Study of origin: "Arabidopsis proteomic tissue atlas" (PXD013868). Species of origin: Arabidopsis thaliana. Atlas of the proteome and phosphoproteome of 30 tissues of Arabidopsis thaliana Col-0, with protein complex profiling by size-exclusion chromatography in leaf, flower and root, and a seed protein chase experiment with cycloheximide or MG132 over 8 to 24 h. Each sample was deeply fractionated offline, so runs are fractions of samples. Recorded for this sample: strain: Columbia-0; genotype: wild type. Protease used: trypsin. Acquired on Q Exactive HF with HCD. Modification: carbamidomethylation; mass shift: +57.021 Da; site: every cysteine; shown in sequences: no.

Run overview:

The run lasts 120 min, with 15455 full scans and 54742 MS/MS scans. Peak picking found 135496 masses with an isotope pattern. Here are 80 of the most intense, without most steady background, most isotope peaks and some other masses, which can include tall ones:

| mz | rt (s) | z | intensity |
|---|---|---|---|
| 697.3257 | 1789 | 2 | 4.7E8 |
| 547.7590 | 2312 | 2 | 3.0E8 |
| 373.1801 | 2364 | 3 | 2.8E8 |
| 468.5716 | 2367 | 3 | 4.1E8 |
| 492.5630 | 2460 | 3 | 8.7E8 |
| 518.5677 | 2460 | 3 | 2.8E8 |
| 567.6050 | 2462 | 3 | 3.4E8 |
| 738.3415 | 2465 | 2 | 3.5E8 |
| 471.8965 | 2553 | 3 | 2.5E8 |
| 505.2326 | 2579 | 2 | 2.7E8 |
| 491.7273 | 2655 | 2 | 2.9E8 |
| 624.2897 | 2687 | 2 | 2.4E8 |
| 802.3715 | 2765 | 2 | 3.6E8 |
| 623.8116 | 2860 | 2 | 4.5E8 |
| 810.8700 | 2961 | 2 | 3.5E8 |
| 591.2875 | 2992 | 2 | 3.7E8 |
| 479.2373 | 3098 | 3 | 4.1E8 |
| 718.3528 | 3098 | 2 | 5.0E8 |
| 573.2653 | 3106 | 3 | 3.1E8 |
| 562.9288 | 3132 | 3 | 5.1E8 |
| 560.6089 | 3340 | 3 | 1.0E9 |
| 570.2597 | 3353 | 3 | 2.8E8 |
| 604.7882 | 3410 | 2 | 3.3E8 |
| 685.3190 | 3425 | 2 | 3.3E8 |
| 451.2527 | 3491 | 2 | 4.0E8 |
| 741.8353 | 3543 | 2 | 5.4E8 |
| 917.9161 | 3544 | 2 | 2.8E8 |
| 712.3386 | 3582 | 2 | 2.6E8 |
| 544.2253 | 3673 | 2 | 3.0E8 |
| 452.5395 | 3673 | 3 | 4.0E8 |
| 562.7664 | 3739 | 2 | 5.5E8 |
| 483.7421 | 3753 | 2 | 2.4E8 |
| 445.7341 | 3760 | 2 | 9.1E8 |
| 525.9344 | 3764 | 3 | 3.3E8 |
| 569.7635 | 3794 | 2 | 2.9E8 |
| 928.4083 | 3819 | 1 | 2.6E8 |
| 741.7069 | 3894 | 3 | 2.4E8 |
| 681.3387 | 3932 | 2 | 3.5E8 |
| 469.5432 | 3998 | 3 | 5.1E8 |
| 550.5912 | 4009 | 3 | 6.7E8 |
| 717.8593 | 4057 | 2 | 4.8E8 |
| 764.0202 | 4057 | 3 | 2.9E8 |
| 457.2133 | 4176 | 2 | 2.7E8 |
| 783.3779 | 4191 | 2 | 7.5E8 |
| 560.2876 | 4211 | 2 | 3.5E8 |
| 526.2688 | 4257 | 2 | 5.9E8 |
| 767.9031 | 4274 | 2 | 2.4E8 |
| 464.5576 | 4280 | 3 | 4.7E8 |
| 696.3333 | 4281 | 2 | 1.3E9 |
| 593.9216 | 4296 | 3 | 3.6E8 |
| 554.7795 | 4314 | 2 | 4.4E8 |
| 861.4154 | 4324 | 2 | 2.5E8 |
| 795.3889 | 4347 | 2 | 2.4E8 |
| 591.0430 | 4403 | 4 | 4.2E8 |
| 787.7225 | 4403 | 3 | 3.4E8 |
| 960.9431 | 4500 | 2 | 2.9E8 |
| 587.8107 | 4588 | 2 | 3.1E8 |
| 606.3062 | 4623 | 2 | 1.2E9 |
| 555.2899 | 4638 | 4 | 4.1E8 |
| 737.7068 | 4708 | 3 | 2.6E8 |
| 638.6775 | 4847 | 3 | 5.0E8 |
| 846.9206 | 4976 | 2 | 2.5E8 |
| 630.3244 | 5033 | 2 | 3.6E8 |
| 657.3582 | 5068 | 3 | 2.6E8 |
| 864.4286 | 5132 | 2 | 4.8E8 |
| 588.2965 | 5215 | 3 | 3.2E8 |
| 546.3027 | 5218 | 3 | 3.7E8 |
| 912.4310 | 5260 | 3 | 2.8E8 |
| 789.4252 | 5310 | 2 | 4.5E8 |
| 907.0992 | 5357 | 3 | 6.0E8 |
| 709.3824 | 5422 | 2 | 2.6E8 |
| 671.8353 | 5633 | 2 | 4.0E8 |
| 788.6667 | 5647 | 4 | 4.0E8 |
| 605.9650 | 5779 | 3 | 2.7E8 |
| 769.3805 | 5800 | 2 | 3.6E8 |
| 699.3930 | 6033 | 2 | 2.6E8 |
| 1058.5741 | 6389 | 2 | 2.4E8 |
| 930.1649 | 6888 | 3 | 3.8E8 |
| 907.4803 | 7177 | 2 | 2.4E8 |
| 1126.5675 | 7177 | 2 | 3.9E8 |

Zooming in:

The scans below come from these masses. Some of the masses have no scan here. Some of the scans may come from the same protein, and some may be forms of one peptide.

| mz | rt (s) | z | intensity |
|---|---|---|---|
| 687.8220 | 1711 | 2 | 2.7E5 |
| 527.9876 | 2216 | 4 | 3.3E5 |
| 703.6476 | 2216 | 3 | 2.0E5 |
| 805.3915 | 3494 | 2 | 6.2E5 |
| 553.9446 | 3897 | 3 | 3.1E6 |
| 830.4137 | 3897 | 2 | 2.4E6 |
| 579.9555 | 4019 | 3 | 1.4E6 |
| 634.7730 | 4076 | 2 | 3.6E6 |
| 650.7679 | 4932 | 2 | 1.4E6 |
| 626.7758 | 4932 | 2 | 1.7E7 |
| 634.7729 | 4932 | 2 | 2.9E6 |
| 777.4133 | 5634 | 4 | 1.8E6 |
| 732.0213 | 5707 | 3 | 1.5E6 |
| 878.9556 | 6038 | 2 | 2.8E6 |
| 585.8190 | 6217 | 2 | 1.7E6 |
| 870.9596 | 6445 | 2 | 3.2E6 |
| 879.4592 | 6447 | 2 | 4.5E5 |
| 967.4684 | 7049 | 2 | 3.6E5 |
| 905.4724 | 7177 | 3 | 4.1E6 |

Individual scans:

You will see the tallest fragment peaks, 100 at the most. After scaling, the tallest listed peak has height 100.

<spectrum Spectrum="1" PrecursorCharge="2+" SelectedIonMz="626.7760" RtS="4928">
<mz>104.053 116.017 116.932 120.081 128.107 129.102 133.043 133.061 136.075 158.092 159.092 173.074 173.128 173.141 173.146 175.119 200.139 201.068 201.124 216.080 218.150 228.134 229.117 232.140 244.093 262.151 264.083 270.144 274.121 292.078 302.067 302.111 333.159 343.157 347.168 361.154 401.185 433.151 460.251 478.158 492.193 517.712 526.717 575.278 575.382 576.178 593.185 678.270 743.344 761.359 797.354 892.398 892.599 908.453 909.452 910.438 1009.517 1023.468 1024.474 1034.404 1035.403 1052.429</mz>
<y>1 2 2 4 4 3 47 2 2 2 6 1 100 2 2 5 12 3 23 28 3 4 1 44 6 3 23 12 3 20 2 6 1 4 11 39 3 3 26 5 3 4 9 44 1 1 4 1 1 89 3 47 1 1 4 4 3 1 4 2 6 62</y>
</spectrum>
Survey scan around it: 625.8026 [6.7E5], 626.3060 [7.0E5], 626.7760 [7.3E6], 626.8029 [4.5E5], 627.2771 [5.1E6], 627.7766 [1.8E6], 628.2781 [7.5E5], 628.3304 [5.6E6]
Best match: SICMWDLDGR (almost certain)
Fragment ions:
- a2, 173.128
- y6, 761.359
- y8, 1052.429
- y7, 892.398
- immonium C(cam), 133.043
- y2, 232.140
- y5, 575.278
- b3, 361.154
- y4, 460.251
- CM-CO internal, 264.083
- b2, 201.124
- CM internal, 292.078
- y3, 347.168
- y8^2+, 526.717
- immonium W, 159.092
- y8-NH3, 1035.403
- CMW internal, 478.158
- y1, 175.119
- CMWD internal, 593.185
- y8-H2O^2+, 517.712
- IC internal, 274.121
- MWD internal, 433.151
- b4, 492.193
- y1-NH3, 158.092
- a3, 333.159
- DL internal, 229.117
- immonium M, 104.053
- b5, 678.270
- y6-H2O, 743.344

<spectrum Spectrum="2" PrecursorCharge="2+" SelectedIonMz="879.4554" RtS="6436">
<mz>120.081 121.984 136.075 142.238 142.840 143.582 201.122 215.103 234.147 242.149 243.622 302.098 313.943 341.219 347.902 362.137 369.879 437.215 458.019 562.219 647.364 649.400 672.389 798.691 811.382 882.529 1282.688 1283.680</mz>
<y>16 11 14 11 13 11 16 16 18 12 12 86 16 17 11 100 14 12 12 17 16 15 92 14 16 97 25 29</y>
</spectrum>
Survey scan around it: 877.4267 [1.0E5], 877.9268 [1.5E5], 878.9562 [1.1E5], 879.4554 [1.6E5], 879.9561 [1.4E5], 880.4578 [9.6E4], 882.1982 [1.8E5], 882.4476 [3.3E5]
Best match: DVM[Oxidation]LGEDVPLPLDISK isolated at M+1 (highly likely)
Fragment ions:
- b3, 362.137
- y8, 882.529
- y6, 672.389
- GED internal, 302.098
- y12 isotope, 1283.680
- y12, 1282.688
- y2, 234.147
- IS internal, 201.122
- b2, 215.103
- b8-CH4SO, 811.382

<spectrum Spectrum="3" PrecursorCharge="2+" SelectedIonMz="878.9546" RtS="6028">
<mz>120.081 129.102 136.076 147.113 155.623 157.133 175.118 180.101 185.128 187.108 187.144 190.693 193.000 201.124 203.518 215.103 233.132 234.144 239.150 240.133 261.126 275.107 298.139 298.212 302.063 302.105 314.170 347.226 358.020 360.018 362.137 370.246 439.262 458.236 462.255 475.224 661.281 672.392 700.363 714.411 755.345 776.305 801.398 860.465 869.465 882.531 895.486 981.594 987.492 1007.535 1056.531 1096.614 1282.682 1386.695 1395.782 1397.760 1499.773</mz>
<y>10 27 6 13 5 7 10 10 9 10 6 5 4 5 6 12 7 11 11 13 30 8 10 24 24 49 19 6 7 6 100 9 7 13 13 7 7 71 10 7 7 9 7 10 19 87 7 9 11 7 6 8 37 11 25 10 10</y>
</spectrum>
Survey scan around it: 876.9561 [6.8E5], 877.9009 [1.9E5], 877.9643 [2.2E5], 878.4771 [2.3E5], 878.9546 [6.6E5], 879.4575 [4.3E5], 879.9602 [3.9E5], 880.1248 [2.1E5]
Best match: DVM[Oxidation]LGEDVPLPLDISK (almost certain)
Fragment ions:
- b3, 362.137
- y8, 882.531
- y6, 672.392
- y12, 1282.682
- M[Oxidation]L internal, 261.126
- y1-H2O, 129.102
- y13, 1395.782
- y1, 147.113
- y4, 462.255
- b2, 215.103
- y2, 234.144
- a2, 187.108
- b3-CH4SO, 298.139
- b7, 776.305
- y9, 981.594
- y10, 1096.614
- b4, 475.224
- M[Oxidation]L-CO internal, 233.132
- b6, 661.281
- y3, 347.226
- IS internal, 201.124

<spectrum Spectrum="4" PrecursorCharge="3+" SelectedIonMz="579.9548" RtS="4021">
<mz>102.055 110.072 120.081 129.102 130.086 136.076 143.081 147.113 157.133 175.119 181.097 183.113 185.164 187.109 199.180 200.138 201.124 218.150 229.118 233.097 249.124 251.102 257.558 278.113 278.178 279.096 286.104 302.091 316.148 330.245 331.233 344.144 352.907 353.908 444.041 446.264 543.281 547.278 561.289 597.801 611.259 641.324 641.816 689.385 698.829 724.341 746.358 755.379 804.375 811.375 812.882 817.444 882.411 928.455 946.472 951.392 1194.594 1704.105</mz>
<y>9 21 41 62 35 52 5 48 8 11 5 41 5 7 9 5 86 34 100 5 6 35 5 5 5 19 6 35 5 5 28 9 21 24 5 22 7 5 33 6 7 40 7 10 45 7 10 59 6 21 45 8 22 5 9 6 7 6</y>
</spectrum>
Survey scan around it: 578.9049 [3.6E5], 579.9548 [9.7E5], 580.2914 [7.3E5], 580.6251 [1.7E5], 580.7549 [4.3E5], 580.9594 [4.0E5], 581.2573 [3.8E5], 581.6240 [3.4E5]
Best match: LDLDSTFEQKN[Deamidated]DIAK (almost certain)
Fragment ions:
- b2, 229.118
- a2, 201.124
- y1-H2O, 129.102
- y13^2+, 755.379
- y1, 147.113
- y14^2+, 812.882
- y12^2+, 698.829
- immonium F, 120.081
- y11^2+, 641.324
- y1-NH3, 130.086
- y2, 218.150
- y5, 561.289
- y3, 331.233
- y4, 446.264
- y6, 689.385
- y13-H2O^2+, 746.358
- DLD internal, 344.144
- immonium E, 102.055
- y8, 946.472
- y7, 817.444
- y10, 1194.594
- y5-H2O, 543.281
- TF internal, 249.124
- y14-NH3^2+, 804.375
- y10^2+, 597.801
- LDS internal, 316.148
- y2-H2O, 200.138
- y9^2+, 547.278

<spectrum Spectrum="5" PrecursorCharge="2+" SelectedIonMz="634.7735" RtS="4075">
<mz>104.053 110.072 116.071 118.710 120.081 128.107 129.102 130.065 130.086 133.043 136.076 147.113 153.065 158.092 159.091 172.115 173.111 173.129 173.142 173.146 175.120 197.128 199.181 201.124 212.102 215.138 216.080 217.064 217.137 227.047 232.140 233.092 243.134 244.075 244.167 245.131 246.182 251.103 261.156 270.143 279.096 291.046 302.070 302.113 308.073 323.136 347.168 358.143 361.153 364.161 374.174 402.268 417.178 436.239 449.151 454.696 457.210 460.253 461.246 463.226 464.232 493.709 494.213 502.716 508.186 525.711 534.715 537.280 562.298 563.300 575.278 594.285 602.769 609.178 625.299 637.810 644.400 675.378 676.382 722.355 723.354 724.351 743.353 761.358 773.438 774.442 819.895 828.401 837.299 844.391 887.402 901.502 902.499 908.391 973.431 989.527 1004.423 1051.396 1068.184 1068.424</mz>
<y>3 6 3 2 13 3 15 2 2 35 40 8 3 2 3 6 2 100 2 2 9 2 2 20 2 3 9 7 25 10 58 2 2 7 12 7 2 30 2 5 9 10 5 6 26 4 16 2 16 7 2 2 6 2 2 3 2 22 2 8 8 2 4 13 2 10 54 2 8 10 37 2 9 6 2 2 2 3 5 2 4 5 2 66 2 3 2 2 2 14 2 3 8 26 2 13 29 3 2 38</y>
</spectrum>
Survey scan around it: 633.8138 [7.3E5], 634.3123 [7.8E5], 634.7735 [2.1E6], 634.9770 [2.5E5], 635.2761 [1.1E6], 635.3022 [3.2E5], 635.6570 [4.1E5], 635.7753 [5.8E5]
Relative to scan 1, this peptide measures about 16.00 Da heavier. Recurring here: that scan's b2, b3, y1, y2, y3, y4, y5 and y6. Moved by the same mass, divided by the ion's charge: scan 1's b4 to 508.186, y7 to 908.391, y8 to 1068.424, y8^2+ to 534.715.
Best match: SICM[Oxidation]WDLDGR (almost certain)
Fragment ions:
- a2, 173.129
- y6, 761.358
- y2, 232.140
- y8^2+, 534.715
- y8, 1068.424
- y5, 575.278
- immonium C(cam), 133.043
- y8-CH4SO, 1004.423
- y7, 908.391
- CM[Oxidation] internal, 308.073
- y4, 460.253
- b2, 201.124
- b3, 361.153
- y3, 347.168
- y7-CH4SO, 844.391
- y8-CH4SO^2+, 502.716
- y8-H2O^2+, 525.711
- y1, 175.120
- WD internal, 302.113
- CM[Oxidation]WD internal, 609.178
- immonium W, 159.091
- immonium M, 104.053
- y8-NH3, 1051.396
- y7^2+, 454.696
- M[Oxidation]WD internal, 449.151
- y6-H2O, 743.353
- b4, 508.186
- y1-NH3, 158.092

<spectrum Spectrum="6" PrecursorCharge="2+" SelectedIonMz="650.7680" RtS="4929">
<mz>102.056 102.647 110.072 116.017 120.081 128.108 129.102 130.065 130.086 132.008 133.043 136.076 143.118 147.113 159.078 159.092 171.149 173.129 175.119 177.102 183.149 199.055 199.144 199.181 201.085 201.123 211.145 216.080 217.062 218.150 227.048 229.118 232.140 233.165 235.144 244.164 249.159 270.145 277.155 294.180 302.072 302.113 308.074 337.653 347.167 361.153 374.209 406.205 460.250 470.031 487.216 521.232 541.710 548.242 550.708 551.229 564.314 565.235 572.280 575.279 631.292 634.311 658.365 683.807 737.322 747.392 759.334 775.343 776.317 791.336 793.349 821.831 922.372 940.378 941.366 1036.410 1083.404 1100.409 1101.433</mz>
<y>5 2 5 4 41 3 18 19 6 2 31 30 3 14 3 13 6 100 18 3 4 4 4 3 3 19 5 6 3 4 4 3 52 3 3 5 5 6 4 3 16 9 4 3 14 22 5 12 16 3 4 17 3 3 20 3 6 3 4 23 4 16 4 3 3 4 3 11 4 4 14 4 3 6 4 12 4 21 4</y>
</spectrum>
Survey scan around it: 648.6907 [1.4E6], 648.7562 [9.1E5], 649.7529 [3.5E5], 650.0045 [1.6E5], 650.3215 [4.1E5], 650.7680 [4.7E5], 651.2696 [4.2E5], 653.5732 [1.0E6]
Against scan 5, the neutral mass is about 31.99 Da heavier. Recurring here: scan 5's b2, b3, y1, y2, y3, y4 and y5. Shifted by that mass, divided by the ion's charge: scan 5's y6 to 793.349, y7 to 940.378, y8 to 1100.409, y8^2+ to 550.708.
Best match: SICM[Oxidation]W[Dioxidation]DLDGR (highly likely)
Fragment ions:
- a2, 173.129
- y2, 232.140
- immonium C(cam), 133.043
- y5, 575.279
- b3, 361.153
- y8, 1100.409
- y8^2+, 550.708
- b2, 201.123
- y1, 175.119
- y4, 460.250
- y3, 347.167
- y6, 793.349
- immonium W, 159.092
- y8-CH4SO, 1036.410
- y6-H2O, 775.343
- y7, 940.378
- CM[Oxidation] internal, 308.074
- y6-NH3, 776.317
- y7-H2O, 922.372
- y8-H2O^2+, 541.710
- DL internal, 229.118

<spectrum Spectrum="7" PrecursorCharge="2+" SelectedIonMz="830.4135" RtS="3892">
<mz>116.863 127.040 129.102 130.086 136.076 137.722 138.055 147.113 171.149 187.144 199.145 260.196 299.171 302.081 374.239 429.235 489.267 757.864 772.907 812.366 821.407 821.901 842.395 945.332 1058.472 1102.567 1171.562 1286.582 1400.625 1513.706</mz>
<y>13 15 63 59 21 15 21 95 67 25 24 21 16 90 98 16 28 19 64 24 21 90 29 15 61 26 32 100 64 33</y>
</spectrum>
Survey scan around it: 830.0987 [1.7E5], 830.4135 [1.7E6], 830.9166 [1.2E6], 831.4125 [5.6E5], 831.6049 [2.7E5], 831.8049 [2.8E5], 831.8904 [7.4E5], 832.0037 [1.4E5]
Best match: DALREQESELDNLK (almost certain)
Fragment ions:
- b11, 1286.582
- y3, 374.239
- y1, 147.113
- parent-NH3^2+, 821.901
- b12, 1400.625
- y13^2+, 772.907
- y1-H2O, 129.102
- b9, 1058.472
- y1-NH3, 130.086
- b13, 1513.706
- b10, 1171.562
- b7, 842.395
- y4, 489.267
- parent-H2O^2+, 821.407
- y2, 260.196

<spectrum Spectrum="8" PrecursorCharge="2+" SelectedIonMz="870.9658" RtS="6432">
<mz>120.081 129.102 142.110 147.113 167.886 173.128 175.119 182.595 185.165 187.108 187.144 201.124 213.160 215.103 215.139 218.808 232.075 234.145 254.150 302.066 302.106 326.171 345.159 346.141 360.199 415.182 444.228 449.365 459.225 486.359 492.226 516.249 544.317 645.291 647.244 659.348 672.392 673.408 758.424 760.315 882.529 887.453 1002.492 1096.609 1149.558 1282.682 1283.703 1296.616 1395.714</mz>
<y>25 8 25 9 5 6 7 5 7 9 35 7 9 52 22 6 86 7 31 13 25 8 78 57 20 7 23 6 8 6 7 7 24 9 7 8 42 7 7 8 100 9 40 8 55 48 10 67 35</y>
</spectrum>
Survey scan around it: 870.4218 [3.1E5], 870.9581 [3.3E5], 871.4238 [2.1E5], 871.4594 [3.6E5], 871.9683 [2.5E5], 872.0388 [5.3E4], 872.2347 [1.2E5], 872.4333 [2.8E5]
Compared with scan 3, the neutral mass is about 15.98 Da lighter. The peaks in common include that scan's b2, y1, y2, y6, y8, y10 and y12. Shifted by that mass: that scan's b6 to 645.291, b7 to 760.315.
Best match: DVMLGEDVPLPLDISK (highly likely)
Fragment ions:
- y8, 882.529
- b3, 346.141
- b2, 215.103
- y12, 1282.682
- y6, 672.392
- b6, 645.291
- a2, 187.108
- y1, 147.113
- y1-H2O, 129.102
- PLD internal, 326.171
- b7, 760.315
- y10, 1096.609
- b4, 459.225
- y2, 234.145
- b5, 516.249
- LGED internal, 415.182
Likely interfering peptide: ACIVFFDEVDAIGGAR, charge 2, m/z 870.42; its peaks: y1 175.119, b2 232.075, b3 345.159, y4 360.199, b4 444.228, y6 544.317, y7 659.348, y9 887.453, y11 1149.558, y12 1296.616

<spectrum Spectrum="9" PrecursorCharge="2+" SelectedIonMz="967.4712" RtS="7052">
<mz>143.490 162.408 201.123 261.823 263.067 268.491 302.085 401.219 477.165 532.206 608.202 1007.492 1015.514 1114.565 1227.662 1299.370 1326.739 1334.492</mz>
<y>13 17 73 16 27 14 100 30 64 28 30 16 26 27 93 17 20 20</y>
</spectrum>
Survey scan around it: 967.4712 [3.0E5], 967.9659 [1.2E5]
Best match: DVM[Oxidation]DMVLVTQYFDTLK (highly likely)
Fragment ions:
- y10, 1227.662
- VT internal, 201.123
- b4, 477.165
- b5, 608.202
- M[Oxidation]D internal, 263.067
- y9, 1114.565
- y8, 1015.514
- y11, 1326.739

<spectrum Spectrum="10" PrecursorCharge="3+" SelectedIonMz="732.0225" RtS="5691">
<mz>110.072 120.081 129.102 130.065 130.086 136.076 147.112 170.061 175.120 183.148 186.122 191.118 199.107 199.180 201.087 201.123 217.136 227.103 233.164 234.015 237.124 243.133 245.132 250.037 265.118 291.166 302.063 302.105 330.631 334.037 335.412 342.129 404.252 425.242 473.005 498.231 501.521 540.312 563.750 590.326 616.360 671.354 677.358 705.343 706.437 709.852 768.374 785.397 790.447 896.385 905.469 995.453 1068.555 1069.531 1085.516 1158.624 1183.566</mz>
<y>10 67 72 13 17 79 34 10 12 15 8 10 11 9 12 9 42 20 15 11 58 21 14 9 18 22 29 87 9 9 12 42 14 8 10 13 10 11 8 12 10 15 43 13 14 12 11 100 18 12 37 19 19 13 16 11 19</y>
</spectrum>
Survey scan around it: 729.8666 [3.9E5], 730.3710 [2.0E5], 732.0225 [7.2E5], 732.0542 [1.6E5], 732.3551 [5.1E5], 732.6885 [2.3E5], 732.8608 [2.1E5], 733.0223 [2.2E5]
Best match: KPNSLMNPEDYDISWLSGK (almost certain)
Fragment ions:
- b7, 785.397
- immonium Y, 136.076
- y1-H2O, 129.102
- y6, 677.358
- PED internal, 342.129
- y8, 905.469
- y1, 147.112
- y3, 291.166
- y9, 1068.555
- y10, 1183.566
- y7, 790.447
- y1-NH3, 130.086
- b6, 671.354
- y4, 404.252
- y12^2+, 705.343
- y5, 590.326
- b5, 540.312
- b7-NH3, 768.374
- y2-H2O, 186.122

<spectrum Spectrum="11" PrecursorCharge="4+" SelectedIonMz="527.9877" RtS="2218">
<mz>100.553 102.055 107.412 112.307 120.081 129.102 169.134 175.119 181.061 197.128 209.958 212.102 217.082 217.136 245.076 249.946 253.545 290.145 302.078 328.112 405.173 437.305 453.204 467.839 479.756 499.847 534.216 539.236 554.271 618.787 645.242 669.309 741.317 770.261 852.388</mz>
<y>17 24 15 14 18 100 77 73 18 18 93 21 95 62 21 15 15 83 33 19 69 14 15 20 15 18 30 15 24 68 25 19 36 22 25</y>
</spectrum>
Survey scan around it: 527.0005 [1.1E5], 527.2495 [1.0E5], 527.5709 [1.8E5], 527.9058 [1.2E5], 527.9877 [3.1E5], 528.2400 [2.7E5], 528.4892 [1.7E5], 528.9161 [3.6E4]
Best match: KLASCFRDEEPNQEDDR (highly likely)
Fragment ions:
- y2, 290.145
- y1, 175.119
- y3, 405.173
- b10^2+, 618.787
- y4, 534.216
- y5-NH3, 645.242
- b9^2+, 554.271
- immonium E, 102.055
- immonium F, 120.081

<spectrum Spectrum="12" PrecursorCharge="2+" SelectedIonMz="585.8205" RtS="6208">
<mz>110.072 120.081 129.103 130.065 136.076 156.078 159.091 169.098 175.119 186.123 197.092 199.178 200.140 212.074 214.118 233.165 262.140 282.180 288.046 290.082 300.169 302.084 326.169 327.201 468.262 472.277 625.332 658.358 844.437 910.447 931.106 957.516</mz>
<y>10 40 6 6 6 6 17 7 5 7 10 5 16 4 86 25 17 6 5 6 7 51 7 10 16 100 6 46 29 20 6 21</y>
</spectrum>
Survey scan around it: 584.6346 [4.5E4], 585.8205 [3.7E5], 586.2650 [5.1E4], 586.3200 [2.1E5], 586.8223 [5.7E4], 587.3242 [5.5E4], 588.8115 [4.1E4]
Best match: VNIWWPLDK (almost certain)
Fragment ions:
- y4, 472.277
- b2, 214.118
- y5, 658.358
- y6, 844.437
- y7, 957.516
- immonium W, 159.091
- y2, 262.140
- b2-NH3, 197.092
- b3, 327.201
- IW internal, 300.169
- PLD internal, 326.169
- a2, 186.123
- y1-H2O, 129.103

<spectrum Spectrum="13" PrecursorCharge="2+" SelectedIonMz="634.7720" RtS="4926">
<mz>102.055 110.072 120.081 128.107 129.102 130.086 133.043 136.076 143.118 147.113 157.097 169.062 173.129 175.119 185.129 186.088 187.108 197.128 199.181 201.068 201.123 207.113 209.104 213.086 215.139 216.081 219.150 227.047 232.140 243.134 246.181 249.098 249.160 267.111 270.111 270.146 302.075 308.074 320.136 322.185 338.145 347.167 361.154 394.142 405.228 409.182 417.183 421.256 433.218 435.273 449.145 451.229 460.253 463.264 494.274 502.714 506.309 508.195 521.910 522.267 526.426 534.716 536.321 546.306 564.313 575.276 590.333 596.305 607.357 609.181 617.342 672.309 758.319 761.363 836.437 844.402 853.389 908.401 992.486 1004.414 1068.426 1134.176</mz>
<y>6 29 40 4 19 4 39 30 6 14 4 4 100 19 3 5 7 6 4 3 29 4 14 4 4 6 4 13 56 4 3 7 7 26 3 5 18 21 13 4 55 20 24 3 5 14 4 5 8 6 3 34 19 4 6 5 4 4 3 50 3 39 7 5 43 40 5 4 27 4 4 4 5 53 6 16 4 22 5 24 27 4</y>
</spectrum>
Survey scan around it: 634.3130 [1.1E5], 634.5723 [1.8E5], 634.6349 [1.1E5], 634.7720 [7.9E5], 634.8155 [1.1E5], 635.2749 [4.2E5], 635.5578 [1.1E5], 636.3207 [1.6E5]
The same precursor as scan 5, but 14 min later. The peaks in common include scan 5's y2, y3, y4, y5, y6, y7, y8 and y8^2+.
Best match: SICM[Oxidation]WDLDGR (almost certain)
Fragment ions:
- a2, 173.129
- y2, 232.140
- y6, 761.363
- y5, 575.276
- y8^2+, 534.716
- immonium C(cam), 133.043
- b2, 201.123
- y8, 1068.426
- b3, 361.154
- y7, 908.401
- y3, 347.167
- y4, 460.253
- y1, 175.119
- y8-CH4SO^2+, 502.714
- CM[Oxidation]WD internal, 609.181
- b4, 508.195

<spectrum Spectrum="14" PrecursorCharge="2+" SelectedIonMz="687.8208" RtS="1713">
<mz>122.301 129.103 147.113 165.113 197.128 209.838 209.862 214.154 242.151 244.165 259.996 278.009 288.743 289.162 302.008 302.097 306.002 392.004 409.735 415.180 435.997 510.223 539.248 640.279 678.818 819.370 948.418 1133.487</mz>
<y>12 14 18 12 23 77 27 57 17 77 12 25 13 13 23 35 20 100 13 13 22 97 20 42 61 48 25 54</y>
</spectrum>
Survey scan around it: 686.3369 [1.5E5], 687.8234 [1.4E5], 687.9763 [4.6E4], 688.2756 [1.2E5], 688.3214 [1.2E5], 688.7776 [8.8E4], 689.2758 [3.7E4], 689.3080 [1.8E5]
Best match: QLANESEEETPK (highly likely)
Fragment ions:
- y2, 244.165
- parent-H2O^2+, 678.818
- a2, 214.154
- y10, 1133.487
- y7, 819.370
- y8, 948.418
- b5-NH3, 539.248
- y1, 147.113
- b2, 242.151
- y1-H2O, 129.103

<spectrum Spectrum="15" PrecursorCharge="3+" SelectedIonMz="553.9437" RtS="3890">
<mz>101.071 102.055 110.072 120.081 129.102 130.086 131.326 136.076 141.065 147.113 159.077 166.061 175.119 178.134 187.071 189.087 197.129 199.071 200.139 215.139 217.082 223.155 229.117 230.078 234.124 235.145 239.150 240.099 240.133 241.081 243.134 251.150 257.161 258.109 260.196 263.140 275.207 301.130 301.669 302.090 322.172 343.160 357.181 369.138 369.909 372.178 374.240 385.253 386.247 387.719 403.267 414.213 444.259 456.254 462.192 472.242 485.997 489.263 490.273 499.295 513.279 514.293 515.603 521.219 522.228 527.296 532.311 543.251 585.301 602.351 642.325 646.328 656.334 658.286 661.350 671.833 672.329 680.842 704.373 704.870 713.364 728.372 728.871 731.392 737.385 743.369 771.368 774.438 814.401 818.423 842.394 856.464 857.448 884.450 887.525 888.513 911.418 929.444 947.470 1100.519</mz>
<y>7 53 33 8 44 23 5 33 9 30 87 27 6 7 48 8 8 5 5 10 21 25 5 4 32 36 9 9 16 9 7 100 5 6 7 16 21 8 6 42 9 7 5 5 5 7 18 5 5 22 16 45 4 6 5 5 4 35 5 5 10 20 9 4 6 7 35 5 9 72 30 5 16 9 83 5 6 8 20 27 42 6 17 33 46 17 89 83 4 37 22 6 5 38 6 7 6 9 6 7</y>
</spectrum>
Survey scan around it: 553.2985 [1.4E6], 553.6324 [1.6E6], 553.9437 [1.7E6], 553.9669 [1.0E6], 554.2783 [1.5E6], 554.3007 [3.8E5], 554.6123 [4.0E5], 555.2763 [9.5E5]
The same neutral mass as scan 7, at another charge and at about the same time. Recurring here: scan 7's b7, y1, y2, y3 and y4.
Best match: DALREQESELDNLK (almost certain)
Fragment ions:
- a2, 159.077
- y5, 602.351
- immonium E, 102.055
- b2, 187.071
- y12^2+, 737.385
- y1-H2O, 129.102
- b6, 713.364
- y7, 818.423
- y4, 489.263
- y6, 731.392
- y1, 147.113
- y1-NH3, 130.086
- b7, 842.394
- y3, 374.240
- y12-NH3^2+, 728.871
- b8, 929.444
- y13^3+, 515.603
- b5, 585.301
- y11^2+, 680.842
- immonium Q, 101.071
- y2, 260.196
- LDN internal, 343.160
- LREQ internal, 527.296
- b4, 456.254
- y12-H2O^2+, 728.372
- y8, 947.470
- b8-H2O, 911.418
- y11-NH3^2+, 672.329
- y4-NH3, 472.242
- REQE internal, 543.251
- b6^2+, 357.181
- y11-H2O^2+, 671.833
- a7, 814.401
- b9-NH3^2+, 521.219
Likely interfering peptide: LHYVEEILEEQKK, charge 3, m/z 553.30; its peaks: b2 251.150, y2 275.207, y3 403.267, b3 414.213, b4 513.279, y4 532.311, b5 642.325, y5 661.350, b6 771.368, y6 774.438, b7 884.450, y7 887.525

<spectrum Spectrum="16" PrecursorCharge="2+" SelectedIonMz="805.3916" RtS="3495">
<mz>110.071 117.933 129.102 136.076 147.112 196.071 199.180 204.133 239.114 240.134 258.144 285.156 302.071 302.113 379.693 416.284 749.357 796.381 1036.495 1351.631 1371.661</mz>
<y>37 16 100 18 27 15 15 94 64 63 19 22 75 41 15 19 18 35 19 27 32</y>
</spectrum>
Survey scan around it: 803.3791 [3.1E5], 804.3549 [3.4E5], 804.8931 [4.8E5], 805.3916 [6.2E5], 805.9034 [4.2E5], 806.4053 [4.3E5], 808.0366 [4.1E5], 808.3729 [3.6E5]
Best match: KEVESDGFGEDLVGK isolated at M+1 (highly likely)
Fragment ions:
- y1-H2O, 129.102
- y2, 204.133
- b2-H2O, 240.134
- parent-NH3^2+, 796.381
- y13, 1351.631
- y1, 147.112
- y4, 416.284
- y10, 1036.495
- b2, 258.144

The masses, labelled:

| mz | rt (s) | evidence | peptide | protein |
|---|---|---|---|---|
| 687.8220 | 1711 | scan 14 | QLANESEEETPK | PDS5D |
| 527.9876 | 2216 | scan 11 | KLASCFRDEEPNQEDDR | PDS5D |
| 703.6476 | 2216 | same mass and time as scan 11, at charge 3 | KLASCFRDEEPNQEDDR | PDS5D |
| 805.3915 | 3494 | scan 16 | KEVESDGFGEDLVGK isolated at M+1 | PDS5D |
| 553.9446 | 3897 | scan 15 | DALREQESELDNLK | CID domain-containing protein (A0A5S9Y2V8) |
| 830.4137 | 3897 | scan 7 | DALREQESELDNLK | CID domain-containing protein (A0A5S9Y2V8) |
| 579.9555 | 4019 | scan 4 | LDLDSTFEQKN[Deamidated]DIAK | HIR2 |
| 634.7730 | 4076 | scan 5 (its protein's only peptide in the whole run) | SICM[Oxidation]WDLDGR | WDR26 (rests on one peptide) |
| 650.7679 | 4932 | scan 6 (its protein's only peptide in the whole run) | SICM[Oxidation]W[Dioxidation]DLDGR | WDR26 (rests on one peptide) |
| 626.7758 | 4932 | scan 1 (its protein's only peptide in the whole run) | SICMWDLDGR | WDR26 (rests on one peptide) |
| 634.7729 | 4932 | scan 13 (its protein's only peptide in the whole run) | SICM[Oxidation]WDLDGR | WDR26 (rests on one peptide) |
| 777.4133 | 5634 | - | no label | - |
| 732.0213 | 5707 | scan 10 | KPNSLMNPEDYDISWLSGK | PDS5D |
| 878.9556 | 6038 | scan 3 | DVM[Oxidation]LGEDVPLPLDISK | CID domain-containing protein (A0A5S9Y2V8) |
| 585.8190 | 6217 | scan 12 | VNIWWPLDK | PDS5D |
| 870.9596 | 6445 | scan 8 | DVMLGEDVPLPLDISK | CID domain-containing protein (A0A5S9Y2V8) |
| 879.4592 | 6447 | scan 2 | DVM[Oxidation]LGEDVPLPLDISK isolated at M+1 | CID domain-containing protein (A0A5S9Y2V8) |
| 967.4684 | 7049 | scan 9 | DVM[Oxidation]DMVLVTQYFDTLK | HIR2 |
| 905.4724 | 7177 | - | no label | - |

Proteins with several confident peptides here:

- Scans 2, 3, 7, 8 and 15: 2 peptides of CID domain-containing protein (At5g10060, A0A5S9Y2V8). These scans cover residues 127-142 and 257-270 of its 469 residues.
- Scans 4 and 9: 2 peptides of Hypersensitive-induced response protein 2 (HIR2, Q9CAR7). These scans cover residues 112-126 and 232-247 of its 286 residues.
- Scans 10, 11, 12, 14 and 16: 5 peptides of Sister chromatid cohesion protein PDS5 homolog D (PDS5D, A8MRD9). These scans cover residues 340-358, 432-448, 525-536, 547-561 and 563-571 of its 826 residues.